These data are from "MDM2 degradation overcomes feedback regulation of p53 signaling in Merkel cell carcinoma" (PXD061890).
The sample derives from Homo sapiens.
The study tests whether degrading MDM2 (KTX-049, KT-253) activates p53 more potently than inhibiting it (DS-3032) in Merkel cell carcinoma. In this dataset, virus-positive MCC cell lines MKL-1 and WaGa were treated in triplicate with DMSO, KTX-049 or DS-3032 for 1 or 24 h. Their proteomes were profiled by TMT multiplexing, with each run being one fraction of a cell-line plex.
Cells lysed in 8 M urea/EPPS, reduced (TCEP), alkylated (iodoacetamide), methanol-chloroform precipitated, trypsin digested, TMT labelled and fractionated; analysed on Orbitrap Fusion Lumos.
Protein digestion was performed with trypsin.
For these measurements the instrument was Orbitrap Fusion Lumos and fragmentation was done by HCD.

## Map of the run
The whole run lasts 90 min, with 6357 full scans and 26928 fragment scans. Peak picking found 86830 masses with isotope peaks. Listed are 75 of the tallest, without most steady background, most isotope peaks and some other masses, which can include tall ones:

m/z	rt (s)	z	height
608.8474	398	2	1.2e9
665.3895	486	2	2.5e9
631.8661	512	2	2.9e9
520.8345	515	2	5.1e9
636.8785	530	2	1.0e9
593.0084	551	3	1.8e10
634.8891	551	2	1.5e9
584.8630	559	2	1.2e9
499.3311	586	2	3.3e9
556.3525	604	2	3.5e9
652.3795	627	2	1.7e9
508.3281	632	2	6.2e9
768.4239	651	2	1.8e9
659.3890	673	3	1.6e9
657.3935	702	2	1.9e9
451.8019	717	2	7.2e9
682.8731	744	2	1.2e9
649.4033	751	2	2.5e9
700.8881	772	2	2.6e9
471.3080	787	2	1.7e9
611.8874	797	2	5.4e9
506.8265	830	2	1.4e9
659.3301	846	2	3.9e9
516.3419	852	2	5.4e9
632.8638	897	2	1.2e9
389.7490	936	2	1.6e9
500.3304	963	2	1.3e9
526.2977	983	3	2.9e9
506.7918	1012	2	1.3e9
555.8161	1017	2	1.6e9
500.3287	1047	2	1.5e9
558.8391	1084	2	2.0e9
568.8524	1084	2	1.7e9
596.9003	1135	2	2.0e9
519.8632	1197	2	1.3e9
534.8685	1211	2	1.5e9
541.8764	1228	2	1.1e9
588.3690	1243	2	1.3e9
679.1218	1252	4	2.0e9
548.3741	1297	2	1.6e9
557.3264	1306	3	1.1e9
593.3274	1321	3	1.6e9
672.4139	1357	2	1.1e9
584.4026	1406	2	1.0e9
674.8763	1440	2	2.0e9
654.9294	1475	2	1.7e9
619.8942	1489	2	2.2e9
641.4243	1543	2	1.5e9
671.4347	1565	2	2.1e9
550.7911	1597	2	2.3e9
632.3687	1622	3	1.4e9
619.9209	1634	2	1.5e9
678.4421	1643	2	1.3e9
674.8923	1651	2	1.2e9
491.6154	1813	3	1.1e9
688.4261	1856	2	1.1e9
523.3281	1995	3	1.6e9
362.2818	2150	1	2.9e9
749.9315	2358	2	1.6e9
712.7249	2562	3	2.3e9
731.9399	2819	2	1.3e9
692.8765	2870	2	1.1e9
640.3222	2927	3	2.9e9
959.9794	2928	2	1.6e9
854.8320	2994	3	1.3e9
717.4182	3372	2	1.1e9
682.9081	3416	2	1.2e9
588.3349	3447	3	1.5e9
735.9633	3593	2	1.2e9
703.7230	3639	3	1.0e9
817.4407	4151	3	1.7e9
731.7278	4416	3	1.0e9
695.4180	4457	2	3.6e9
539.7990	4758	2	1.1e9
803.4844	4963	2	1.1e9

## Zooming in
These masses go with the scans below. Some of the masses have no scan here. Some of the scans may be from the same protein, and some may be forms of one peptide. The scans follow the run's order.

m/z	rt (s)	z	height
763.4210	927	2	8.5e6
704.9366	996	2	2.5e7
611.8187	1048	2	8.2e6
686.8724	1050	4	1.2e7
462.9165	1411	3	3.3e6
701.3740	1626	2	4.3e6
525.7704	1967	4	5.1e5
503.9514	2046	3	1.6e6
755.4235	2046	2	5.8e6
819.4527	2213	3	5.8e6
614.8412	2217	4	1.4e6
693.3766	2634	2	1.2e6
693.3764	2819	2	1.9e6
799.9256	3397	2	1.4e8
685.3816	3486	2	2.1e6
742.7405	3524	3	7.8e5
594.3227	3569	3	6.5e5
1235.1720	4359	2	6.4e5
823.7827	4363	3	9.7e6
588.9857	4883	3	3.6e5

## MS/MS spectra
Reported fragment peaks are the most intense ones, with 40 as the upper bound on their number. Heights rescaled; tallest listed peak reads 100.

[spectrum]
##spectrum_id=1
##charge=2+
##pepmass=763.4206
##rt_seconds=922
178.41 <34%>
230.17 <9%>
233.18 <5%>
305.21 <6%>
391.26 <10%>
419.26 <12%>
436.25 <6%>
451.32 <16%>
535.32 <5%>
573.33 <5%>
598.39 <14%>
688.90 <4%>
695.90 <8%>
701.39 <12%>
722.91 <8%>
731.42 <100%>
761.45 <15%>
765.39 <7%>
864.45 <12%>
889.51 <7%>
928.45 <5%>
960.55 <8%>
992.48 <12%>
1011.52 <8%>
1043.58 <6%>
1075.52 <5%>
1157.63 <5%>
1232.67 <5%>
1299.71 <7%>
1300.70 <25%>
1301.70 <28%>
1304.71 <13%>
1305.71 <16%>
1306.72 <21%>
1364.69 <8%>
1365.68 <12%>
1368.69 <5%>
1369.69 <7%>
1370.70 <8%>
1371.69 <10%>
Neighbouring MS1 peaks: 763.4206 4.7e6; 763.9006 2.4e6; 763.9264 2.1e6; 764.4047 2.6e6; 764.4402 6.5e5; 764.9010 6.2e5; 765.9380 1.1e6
Marked peaks: 451.32 -> y1; 598.39 -> y2; 761.45 -> y3; 889.51 -> y4; 960.55 -> y5; 419.26 -> b1; 765.39 -> b4; 928.45 -> b5; 1075.52 -> b6; 1043.58 -> y6-CH4SO; 573.33 -> b3-CH4SO; 701.39 -> b4-CH4SO; 864.45 -> b5-CH4SO; 1011.52 -> b6-CH4SO; 391.26 -> a1; 731.42 -> precursor-CH4SO++; 305.21 -> whole tag
Rank 1: (+304.21)-NM(+15.99)AQYFK(+304.21)
Match confidence: 99%
Runners-up: -
From: 1-phosphatidylinositol 4,5-bisphosphate phosphodiesterase gamma-1 (PLCG1, P19174)

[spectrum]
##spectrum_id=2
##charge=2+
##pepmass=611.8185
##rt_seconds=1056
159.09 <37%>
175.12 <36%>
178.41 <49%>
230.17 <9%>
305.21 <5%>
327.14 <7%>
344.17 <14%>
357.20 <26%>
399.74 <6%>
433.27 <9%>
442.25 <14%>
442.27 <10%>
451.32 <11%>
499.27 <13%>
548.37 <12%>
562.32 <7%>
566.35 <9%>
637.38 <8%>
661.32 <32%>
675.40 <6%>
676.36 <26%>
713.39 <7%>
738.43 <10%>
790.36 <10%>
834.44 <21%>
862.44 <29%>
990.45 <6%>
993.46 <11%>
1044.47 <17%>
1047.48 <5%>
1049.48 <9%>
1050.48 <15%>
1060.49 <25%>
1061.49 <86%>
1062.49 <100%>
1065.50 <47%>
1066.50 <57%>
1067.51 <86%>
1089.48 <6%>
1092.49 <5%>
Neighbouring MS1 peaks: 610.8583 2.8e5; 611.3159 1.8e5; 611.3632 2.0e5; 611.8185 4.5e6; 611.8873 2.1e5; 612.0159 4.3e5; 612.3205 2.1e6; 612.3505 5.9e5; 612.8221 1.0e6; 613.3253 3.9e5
Marked peaks: 175.12 -> y1; 661.32 -> y5; 790.36 -> y6; 433.27 -> b1; 562.32 -> b2; 676.36 -> b4; 862.44 -> b5; 344.17 -> y2-NH3; 834.44 -> a5; 159.09 -> Imm-W; 305.21 -> whole tag
Rank 1: (+304.21)-QEGGWWR
Match confidence: 99%
Runners-up: -
From: 1-phosphatidylinositol 4,5-bisphosphate phosphodiesterase gamma-1 (PLCG1, P19174)

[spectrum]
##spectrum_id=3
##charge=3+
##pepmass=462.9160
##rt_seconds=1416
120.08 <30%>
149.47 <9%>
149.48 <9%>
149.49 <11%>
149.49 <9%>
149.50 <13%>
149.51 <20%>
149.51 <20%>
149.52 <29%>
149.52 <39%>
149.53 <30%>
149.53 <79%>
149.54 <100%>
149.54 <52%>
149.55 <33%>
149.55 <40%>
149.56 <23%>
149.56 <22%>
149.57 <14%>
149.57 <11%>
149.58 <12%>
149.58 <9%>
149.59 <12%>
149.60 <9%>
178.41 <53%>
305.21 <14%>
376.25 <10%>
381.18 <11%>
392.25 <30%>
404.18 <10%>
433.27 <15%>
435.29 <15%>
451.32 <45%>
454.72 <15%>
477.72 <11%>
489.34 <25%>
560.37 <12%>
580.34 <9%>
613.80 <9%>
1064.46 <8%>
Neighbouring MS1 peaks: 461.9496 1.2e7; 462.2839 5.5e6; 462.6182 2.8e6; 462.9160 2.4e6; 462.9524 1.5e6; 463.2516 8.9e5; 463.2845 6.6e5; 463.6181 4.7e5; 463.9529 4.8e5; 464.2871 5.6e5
Marked peaks: none made
Rank 1: unknown

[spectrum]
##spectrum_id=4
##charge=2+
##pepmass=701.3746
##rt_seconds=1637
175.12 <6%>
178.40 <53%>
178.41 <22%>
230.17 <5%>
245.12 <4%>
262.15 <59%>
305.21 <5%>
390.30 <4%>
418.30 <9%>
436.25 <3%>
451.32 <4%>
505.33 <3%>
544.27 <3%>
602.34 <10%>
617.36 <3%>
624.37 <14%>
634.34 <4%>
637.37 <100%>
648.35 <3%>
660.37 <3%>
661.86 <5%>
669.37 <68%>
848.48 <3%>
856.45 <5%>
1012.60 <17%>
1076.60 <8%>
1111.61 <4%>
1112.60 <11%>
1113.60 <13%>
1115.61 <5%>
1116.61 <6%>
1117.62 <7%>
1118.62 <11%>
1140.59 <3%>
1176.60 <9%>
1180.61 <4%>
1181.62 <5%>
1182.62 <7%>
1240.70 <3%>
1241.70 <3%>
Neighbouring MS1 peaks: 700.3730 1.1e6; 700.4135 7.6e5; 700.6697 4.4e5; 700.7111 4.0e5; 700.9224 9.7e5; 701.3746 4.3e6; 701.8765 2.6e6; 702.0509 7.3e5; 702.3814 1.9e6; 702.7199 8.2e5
Marked peaks: 175.12 -> y1; 262.15 -> y2; 418.30 -> b1; 505.33 -> b2; 1140.59 -> b7; 245.12 -> y2-NH3; 1076.60 -> b7-CH4SO; 390.30 -> a1; 624.37 -> a3; 1112.60 -> a7; 669.37 -> precursor-CH4SO++; 305.21 -> whole tag; 1113.60 -> a7 iso1
Rank 1: (+304.21)-LSM(+15.99)M(+15.99)LLDSR
Match confidence: 99%
Runners-up: -
From: Nucleolar protein 6 (NOL6, Q9H6R4)

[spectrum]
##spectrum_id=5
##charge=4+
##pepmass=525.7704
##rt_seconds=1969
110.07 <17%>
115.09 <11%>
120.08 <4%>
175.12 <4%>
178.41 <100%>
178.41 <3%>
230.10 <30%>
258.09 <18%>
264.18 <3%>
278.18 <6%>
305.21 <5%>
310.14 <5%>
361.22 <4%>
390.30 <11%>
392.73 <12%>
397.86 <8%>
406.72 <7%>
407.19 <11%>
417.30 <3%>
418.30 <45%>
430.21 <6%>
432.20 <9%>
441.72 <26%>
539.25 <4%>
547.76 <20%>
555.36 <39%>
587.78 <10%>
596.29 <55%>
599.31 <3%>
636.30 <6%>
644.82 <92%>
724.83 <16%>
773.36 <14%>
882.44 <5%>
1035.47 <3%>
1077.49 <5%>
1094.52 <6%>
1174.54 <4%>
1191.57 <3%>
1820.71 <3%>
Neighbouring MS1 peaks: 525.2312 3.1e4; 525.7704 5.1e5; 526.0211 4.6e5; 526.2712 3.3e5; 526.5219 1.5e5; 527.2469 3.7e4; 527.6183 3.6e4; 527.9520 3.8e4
Marked peaks: 175.12 -> y1; 432.20 -> y3; 882.44 -> y6; 441.72 -> y6++; 1094.52 -> y8; 547.76 -> y8++; 1191.57 -> y9; 596.29 -> y9++; 397.86 -> y9+++; 644.82 -> y10++; 430.21 -> y10+++; 724.83 -> y11++; 773.36 -> y12++; 418.30 -> b1; 555.36 -> b2; 278.18 -> b2++; 406.72 -> b4++; 1077.49 -> y8-NH3; 539.25 -> y8-NH3++; 1174.54 -> y9-NH3; 587.78 -> y9-NH3++; 636.30 -> y10-NH3++; 390.30 -> a1; 230.10 -> int(PC(+57.02)-CO); 258.09 -> int(PC(+57.02)); 310.14 -> int(PPD); 407.19 -> int(PPPD); 110.07 -> Imm-H; 120.08 -> Imm-F; 305.21 -> whole tag
Rank 1: (+304.21)-LHPC(+57.02)PPPDFFRPC(+57.02)R
Match confidence: 99%
Runners-up: -
From: Nucleolar protein 6 (NOL6, Q9H6R4)

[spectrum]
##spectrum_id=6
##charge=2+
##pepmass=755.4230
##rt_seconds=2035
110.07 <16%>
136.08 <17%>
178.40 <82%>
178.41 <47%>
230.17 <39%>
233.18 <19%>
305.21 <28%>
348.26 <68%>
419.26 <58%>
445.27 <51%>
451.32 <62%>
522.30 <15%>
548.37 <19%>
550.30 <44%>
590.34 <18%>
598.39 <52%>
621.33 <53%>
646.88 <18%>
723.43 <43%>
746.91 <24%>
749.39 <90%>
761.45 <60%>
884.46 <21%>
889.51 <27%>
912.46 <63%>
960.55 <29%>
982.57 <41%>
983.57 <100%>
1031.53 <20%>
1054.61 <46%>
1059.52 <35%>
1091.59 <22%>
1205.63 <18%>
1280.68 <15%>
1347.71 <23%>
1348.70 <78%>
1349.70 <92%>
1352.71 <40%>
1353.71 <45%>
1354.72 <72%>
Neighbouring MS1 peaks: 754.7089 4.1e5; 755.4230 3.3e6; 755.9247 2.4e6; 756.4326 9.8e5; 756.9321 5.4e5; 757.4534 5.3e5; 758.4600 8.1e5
Against scan 1, this peptide measures about 16.00 Da lighter. Recurring here: scan 1's b1, y1, y2, y3, y4 and y5. Moved by the same mass: scan 1's b4 to 749.39, b5 to 912.46, b6 to 1059.52.
Marked peaks: 451.32 -> y1; 598.39 -> y2; 761.45 -> y3; 889.51 -> y4; 960.55 -> y5; 1091.59 -> y6; 419.26 -> b1; 550.30 -> b2; 621.33 -> b3; 749.39 -> b4; 912.46 -> b5; 1059.52 -> b6; 522.30 -> a2; 884.46 -> a5; 1031.53 -> a6; 746.91 -> precursor-NH3++; 136.08 -> Imm-Y; 305.21 -> whole tag
Rank 1: (+304.21)-NMAQYFK(+304.21)
Match confidence: 99%
Runners-up: -
From: 1-phosphatidylinositol 4,5-bisphosphate phosphodiesterase gamma-1 (PLCG1, P19174)

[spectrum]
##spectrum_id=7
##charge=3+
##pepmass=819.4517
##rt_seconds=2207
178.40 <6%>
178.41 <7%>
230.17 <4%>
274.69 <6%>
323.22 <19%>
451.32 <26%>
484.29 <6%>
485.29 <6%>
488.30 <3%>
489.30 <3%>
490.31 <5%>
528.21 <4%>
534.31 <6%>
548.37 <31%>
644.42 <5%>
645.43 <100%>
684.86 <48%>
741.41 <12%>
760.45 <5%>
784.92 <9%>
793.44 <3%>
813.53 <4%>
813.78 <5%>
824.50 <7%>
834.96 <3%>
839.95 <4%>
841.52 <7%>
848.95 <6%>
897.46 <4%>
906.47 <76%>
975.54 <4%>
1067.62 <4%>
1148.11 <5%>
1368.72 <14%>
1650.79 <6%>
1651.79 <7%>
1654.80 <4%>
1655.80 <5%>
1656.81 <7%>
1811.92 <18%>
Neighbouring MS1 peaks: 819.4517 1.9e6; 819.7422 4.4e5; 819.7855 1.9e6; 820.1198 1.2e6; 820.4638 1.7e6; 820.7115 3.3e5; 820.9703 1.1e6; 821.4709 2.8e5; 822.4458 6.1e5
Marked peaks: 451.32 -> y1; 548.37 -> y2; 274.69 -> y2++; 645.43 -> y3; 323.22 -> y3++; 760.45 -> y4; 975.54 -> y6; 841.52 -> b5; 1067.62 -> b7; 534.31 -> b7++; 1368.72 -> b9; 684.86 -> b9++; 741.41 -> b10++; 784.92 -> b11++; 848.95 -> b12++; 1811.92 -> b13; 906.47 -> b13++; 824.50 -> b5-NH3; 839.95 -> b12-H2O++; 897.46 -> b13-H2O++; 813.53 -> a5; 813.78 -> precursor-NH3+++; 528.21 -> int(PEWD)
Rank 1: (+304.21)-SRPPVPEWDISQDPPK(+304.21)
Match confidence: 99%
Runners-up: -
From: Nucleolar protein 6 (NOL6, Q9H6R4)

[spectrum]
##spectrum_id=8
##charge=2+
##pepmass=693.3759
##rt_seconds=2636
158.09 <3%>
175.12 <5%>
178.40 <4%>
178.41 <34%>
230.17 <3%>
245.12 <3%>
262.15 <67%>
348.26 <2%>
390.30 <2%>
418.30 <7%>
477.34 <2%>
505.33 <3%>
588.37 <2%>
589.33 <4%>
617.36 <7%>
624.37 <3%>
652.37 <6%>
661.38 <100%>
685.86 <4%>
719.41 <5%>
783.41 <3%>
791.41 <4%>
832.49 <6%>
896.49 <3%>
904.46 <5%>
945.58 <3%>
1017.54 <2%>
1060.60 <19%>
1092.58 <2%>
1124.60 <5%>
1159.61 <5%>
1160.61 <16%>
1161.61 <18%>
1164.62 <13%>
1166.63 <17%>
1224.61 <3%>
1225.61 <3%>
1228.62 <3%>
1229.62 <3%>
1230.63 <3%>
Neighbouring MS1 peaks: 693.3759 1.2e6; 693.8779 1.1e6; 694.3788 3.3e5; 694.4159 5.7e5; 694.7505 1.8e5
Compared with scan 4, this peptide measures about 16.00 Da lighter. Shared peaks include that scan's b1, b2, y1 and y2. Moved by the same mass: that scan's b7 to 1124.60.
Marked peaks: 175.12 -> y1; 262.15 -> y2; 418.30 -> b1; 505.33 -> b2; 652.37 -> b3; 783.41 -> b4; 896.49 -> b5; 1124.60 -> b7; 158.09 -> y1-NH3; 245.12 -> y2-NH3; 904.46 -> y8-CH4SO; 588.37 -> b3-CH4SO; 719.41 -> b4-CH4SO; 832.49 -> b5-CH4SO; 945.58 -> b6-CH4SO; 1060.60 -> b7-CH4SO; 390.30 -> a1; 477.34 -> a2; 624.37 -> a3; 661.38 -> precursor-CH4SO++
Rank 1: (+304.21)-LSM(+15.99)MLLDSR
Match confidence: 95%
Runners-up: -
From: Nucleolar protein 6 (NOL6, Q9H6R4)

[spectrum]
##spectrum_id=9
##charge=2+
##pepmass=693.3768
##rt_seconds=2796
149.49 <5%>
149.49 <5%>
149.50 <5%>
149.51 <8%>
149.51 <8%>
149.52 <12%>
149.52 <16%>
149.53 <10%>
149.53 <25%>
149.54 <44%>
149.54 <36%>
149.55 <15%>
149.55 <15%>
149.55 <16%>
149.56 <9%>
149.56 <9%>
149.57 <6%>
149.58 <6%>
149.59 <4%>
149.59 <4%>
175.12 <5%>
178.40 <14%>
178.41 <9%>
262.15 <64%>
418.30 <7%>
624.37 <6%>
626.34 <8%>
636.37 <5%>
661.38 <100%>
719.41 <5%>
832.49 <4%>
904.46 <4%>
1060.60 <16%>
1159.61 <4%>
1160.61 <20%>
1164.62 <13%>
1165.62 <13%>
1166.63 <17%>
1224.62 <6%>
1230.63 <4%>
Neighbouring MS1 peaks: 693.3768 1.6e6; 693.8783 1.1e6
The same precursor as scan 8, but 3 min later. A modification may sit on another residue here, which would move the fragments between the two sites. The peaks in common include that scan's b1, y1 and y2.
Marked peaks: 175.12 -> y1; 262.15 -> y2; 418.30 -> b1; 636.37 -> b3; 904.46 -> y8-CH4SO; 719.41 -> b4-CH4SO; 832.49 -> b5-CH4SO; 1060.60 -> b7-CH4SO; 661.38 -> precursor-CH4SO++
Rank 1: (+304.21)-LSMM(+15.99)LLDSR
Match confidence: 85%
Runners-up: (+304.21)-LSM(+15.99)MLLDSR (prob. 5%)
From: Nucleolar protein 6 (NOL6, Q9H6R4)

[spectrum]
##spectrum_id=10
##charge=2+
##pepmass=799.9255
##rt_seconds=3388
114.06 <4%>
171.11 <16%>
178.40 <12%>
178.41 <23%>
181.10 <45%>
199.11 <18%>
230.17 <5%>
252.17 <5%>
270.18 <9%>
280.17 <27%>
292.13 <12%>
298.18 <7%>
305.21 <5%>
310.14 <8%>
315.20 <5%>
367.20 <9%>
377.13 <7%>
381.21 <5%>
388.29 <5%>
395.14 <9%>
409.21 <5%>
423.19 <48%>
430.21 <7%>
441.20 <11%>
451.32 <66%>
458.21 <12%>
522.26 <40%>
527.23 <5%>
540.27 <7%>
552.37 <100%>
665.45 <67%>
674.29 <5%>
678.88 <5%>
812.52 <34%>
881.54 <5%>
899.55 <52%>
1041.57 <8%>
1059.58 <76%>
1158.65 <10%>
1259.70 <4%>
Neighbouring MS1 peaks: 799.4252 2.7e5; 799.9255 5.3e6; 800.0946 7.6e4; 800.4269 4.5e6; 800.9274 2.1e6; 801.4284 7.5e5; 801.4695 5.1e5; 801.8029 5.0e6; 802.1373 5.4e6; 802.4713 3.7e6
Marked peaks: 451.32 -> y1; 552.37 -> y2; 665.45 -> y3; 812.52 -> y4; 899.55 -> y5; 1059.58 -> y6; 1158.65 -> y7; 1259.70 -> y8; 678.88 -> y9++; 114.06 -> b1; 441.20 -> b4; 540.27 -> b5; 881.54 -> y5-H2O; 1041.57 -> y6-H2O; 423.19 -> b4-H2O; 522.26 -> b5-H2O; 171.11 -> int(PT-CO); 181.10 -> int(PT-H2O); 199.11 -> int(PT); 280.17 -> int(PTV-H2O); 298.18 -> int(PTV); 377.13 -> int(C(+57.02)SF-H2O); 395.14 -> int(C(+57.02)SF); 458.21 -> int(PTVC(+57.02)); 305.21 -> whole tag
Rank 1: (+42.01)-AEPTVC(+57.02)SFLTK(+304.21)
Match confidence: 99%
Runners-up: -
From: Zinc finger CCCH-type antiviral protein 1-like (ZC3HAV1L, Q96H79)

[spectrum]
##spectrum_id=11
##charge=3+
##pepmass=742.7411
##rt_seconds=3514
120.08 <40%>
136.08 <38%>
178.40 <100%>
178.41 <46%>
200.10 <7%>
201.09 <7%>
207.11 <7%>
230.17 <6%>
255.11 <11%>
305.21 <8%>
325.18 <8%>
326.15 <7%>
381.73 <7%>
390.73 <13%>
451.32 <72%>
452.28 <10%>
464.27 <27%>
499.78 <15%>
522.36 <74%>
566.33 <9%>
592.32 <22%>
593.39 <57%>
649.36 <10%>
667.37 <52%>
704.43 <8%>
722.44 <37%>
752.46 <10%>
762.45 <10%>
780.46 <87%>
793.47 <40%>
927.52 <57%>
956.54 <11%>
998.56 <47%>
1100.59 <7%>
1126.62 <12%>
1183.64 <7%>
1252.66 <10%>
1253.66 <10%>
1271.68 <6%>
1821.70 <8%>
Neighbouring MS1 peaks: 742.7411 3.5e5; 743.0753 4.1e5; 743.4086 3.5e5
Marked peaks: 451.32 -> y1; 522.36 -> y2; 593.39 -> y3; 722.44 -> y4; 793.47 -> y5; 956.54 -> y6; 1100.59 -> y8; 452.28 -> b1; 566.33 -> b2; 667.37 -> b3; 780.46 -> b4; 927.52 -> b5; 998.56 -> b6; 1126.62 -> b7; 1183.64 -> b8; 704.43 -> y4-H2O; 649.36 -> b3-H2O; 762.45 -> b4-H2O; 1252.66 -> b9-H2O; 752.46 -> a4; 200.10 -> int(AQ); 201.09 -> int(AE); 120.08 -> Imm-F; 136.08 -> Imm-Y; 305.21 -> whole tag; 1253.66 -> b9-H2O iso1
Rank 1: (+304.21)-FNTLFAQGSYAEAAK(+304.21)
Match confidence: 99%
Runners-up: -
From: Clathrin heavy chain 2 (CLTCL1, P53675)

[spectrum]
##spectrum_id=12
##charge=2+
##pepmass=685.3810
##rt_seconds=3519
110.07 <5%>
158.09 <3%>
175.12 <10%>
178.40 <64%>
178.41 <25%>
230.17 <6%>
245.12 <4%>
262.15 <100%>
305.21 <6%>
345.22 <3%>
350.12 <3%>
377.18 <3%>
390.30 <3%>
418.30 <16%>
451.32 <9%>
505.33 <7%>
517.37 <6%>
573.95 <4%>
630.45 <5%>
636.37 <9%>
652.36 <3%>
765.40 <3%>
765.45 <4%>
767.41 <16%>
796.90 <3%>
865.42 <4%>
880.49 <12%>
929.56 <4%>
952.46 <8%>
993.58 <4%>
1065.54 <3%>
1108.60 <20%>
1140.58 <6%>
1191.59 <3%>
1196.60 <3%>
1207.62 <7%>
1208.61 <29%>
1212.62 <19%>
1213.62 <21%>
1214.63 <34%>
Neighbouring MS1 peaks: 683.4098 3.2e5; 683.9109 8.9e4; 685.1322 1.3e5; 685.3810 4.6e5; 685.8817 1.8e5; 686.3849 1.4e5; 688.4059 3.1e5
Against scan 8, the neutral mass is about 15.99 Da lighter. The peaks in common include that scan's b1, b2, y1 and y2. Moved by the same mass: that scan's b3 to 636.37, b4 to 767.41, b5 to 880.49, b7 to 1108.60.
Marked peaks: 175.12 -> y1; 262.15 -> y2; 377.18 -> y3; 865.42 -> y7; 952.46 -> y8; 418.30 -> b1; 505.33 -> b2; 636.37 -> b3; 767.41 -> b4; 880.49 -> b5; 993.58 -> b6; 1108.60 -> b7; 158.09 -> y1-NH3; 245.12 -> y2-NH3; 390.30 -> a1; 350.12 -> int(SMM); 305.21 -> whole tag
Rank 1: (+304.21)-LSMMLLDSR
Match confidence: 99%
Runners-up: -
From: Nucleolar protein 6 (NOL6, Q9H6R4)

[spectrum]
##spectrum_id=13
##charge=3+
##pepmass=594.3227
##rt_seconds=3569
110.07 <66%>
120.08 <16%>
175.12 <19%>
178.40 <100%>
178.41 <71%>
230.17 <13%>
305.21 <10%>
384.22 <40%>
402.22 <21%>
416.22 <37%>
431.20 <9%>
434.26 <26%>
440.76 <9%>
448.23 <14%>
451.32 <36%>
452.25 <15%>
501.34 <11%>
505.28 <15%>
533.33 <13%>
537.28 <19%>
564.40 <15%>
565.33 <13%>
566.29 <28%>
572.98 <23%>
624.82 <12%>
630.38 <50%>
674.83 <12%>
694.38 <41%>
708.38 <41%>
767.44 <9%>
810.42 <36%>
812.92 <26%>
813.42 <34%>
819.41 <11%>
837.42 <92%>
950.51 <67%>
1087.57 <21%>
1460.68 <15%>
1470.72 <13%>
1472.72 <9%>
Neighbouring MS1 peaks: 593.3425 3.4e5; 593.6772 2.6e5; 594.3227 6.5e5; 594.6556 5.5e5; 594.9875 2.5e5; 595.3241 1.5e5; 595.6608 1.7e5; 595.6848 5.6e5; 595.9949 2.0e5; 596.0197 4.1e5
Marked peaks: 175.12 -> y1; 448.23 -> y3; 708.38 -> y5; 837.42 -> y6; 950.51 -> y7; 1087.57 -> y8; 452.25 -> b1; 565.33 -> b2; 694.38 -> b3; 416.22 -> b4++; 537.28 -> b6++; 431.20 -> y3-NH3; 819.41 -> y6-H2O; 501.34 -> b2-CH4SO; 630.38 -> b3-CH4SO; 767.44 -> b4-CH4SO; 813.42 -> b4-H2O; 572.98 -> precursor-CH4SO+++; 110.07 -> Imm-H; 120.08 -> Imm-F; 305.21 -> whole tag
Rank 1: (+304.21)-M(+15.99)LEHLELFWSR
Match confidence: 90%
Runners-up: -
From: Clathrin heavy chain 2 (CLTCL1, P53675)

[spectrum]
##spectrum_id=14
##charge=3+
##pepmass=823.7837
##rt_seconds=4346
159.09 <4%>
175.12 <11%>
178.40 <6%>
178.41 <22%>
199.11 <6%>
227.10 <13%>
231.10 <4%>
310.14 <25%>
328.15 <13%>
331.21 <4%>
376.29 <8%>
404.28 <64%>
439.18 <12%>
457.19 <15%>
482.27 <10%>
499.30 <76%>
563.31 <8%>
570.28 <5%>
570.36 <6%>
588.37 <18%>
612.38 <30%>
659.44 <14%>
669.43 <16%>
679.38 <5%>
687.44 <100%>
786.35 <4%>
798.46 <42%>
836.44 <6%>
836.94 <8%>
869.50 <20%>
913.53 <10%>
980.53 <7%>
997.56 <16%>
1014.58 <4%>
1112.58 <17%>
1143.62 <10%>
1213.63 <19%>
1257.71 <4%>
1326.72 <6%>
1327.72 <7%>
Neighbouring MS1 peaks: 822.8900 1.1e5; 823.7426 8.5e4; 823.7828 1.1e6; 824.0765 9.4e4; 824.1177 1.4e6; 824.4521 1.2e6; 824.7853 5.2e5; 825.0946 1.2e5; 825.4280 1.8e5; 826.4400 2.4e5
Marked peaks: 175.12 -> y1; 331.21 -> y3; 499.30 -> y5; 612.38 -> y6; 798.46 -> y7; 869.50 -> y8; 997.56 -> y9; 1112.58 -> y10; 1213.63 -> y11; 1326.72 -> y12; 404.28 -> b1; 588.37 -> b3; 687.44 -> b4; 913.53 -> b6; 1014.58 -> b7; 1143.62 -> b8; 482.27 -> y5-NH3; 980.53 -> y9-NH3; 570.36 -> b3-H2O; 669.43 -> b4-H2O; 376.29 -> a1; 659.44 -> a4; 199.11 -> int(PE-CO); 227.10 -> int(PE); 231.10 -> int(ET); 310.14 -> int(PET-H2O); 328.15 -> int(PET); 457.19 -> int(PETE); 570.28 -> int(PETEL); 159.09 -> Imm-W; 1327.72 -> y12 iso1
Rank 1: (+304.21)-VPSVPETELTDQAWLPAGVR
Match confidence: 99%
Runners-up: -
From: Nucleolar protein 6 (NOL6, Q9H6R4)

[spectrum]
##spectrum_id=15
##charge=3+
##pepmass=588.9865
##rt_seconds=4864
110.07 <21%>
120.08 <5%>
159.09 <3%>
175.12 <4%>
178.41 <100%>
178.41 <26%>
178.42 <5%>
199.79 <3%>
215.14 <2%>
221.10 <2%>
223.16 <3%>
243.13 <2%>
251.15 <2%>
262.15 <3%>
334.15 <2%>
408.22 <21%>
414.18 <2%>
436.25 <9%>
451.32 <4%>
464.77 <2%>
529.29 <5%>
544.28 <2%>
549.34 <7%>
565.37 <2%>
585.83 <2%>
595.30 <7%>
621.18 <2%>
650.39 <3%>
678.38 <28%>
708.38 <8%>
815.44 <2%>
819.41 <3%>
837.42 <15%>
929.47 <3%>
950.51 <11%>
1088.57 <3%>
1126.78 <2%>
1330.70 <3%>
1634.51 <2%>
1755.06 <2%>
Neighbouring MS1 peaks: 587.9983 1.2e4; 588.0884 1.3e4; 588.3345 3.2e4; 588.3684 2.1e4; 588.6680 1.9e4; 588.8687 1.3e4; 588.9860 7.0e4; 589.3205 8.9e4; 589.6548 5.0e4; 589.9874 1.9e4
Against scan 13, this peptide measures about 16.01 Da lighter. Shared peaks include that scan's y1, y5, y6 and y7. Moved by the same mass, divided by the ion's charge: that scan's b3 to 678.38, b4++ to 408.22, b6++ to 529.29.
Marked peaks: 175.12 -> y1; 262.15 -> y2; 595.30 -> y4; 708.38 -> y5; 837.42 -> y6; 950.51 -> y7; 544.28 -> y8++; 436.25 -> b1; 549.34 -> b2; 678.38 -> b3; 815.44 -> b4; 408.22 -> b4++; 464.77 -> b5++; 529.29 -> b6++; 585.83 -> b7++; 819.41 -> y6-H2O; 650.39 -> a3; 215.14 -> int(LE-CO); 223.16 -> int(HL-CO); 243.13 -> int(LE); 251.15 -> int(HL); 334.15 -> int(FW); 110.07 -> Imm-H; 120.08 -> Imm-F; 159.09 -> Imm-W
Rank 1: (+304.21)-MLEHLELFWSR
Match confidence: 99%
Runners-up: -
From: Clathrin heavy chain 2 (CLTCL1, P53675)

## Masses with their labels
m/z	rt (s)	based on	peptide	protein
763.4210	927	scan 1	(+304.21)-NM(+15.99)AQYFK(+304.21)	PLCG1
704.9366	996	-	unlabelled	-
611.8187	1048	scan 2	(+304.21)-QEGGWWR	PLCG1
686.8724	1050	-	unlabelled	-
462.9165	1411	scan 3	unlabelled	-
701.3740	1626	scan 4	(+304.21)-LSM(+15.99)M(+15.99)LLDSR	NOL6
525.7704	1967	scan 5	(+304.21)-LHPC(+57.02)PPPDFFRPC(+57.02)R	NOL6
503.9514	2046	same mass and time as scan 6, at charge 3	(+304.21)-NMAQYFK(+304.21)	PLCG1
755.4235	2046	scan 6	(+304.21)-NMAQYFK(+304.21)	PLCG1
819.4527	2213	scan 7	(+304.21)-SRPPVPEWDISQDPPK(+304.21)	NOL6
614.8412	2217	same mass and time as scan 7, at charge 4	(+304.21)-SRPPVPEWDISQDPPK(+304.21)	NOL6
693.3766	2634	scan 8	(+304.21)-LSM(+15.99)MLLDSR	NOL6
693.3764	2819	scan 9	(+304.21)-LSMM(+15.99)LLDSR (site uncertain)	NOL6
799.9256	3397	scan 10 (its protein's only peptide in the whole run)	(+42.01)-AEPTVC(+57.02)SFLTK(+304.21)	ZC3HAV1L (rests on one peptide)
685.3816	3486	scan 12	(+304.21)-LSMMLLDSR	NOL6
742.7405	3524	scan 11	(+304.21)-FNTLFAQGSYAEAAK(+304.21)	CLTCL1
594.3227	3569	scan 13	(+304.21)-M(+15.99)LEHLELFWSR	CLTCL1
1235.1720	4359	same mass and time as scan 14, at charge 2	(+304.21)-VPSVPETELTDQAWLPAGVR	NOL6
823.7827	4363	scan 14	(+304.21)-VPSVPETELTDQAWLPAGVR	NOL6
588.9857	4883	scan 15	(+304.21)-MLEHLELFWSR	CLTCL1

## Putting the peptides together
- Scans 1, 2 and 6: 2 peptides of 1-phosphatidylinositol 4,5-bisphosphate phosphodiesterase gamma-1 (PLCG1, P19174). These scans cover residues 424-430 and 824-830 of its 1290 residues.
- Scans 4, 5, 7, 8, 9, 12 and 14: 4 peptides of Nucleolar protein 6 (NOL6, Q9H6R4). These scans cover residues 119-138, 253-266, 443-451 and 528-543 of its 1146 residues.
- Scans 11, 13 and 15: 2 peptides of Clathrin heavy chain 2 (CLTCL1, P53675). These scans cover residues 368-382 and 1332-1342 of its 1640 residues.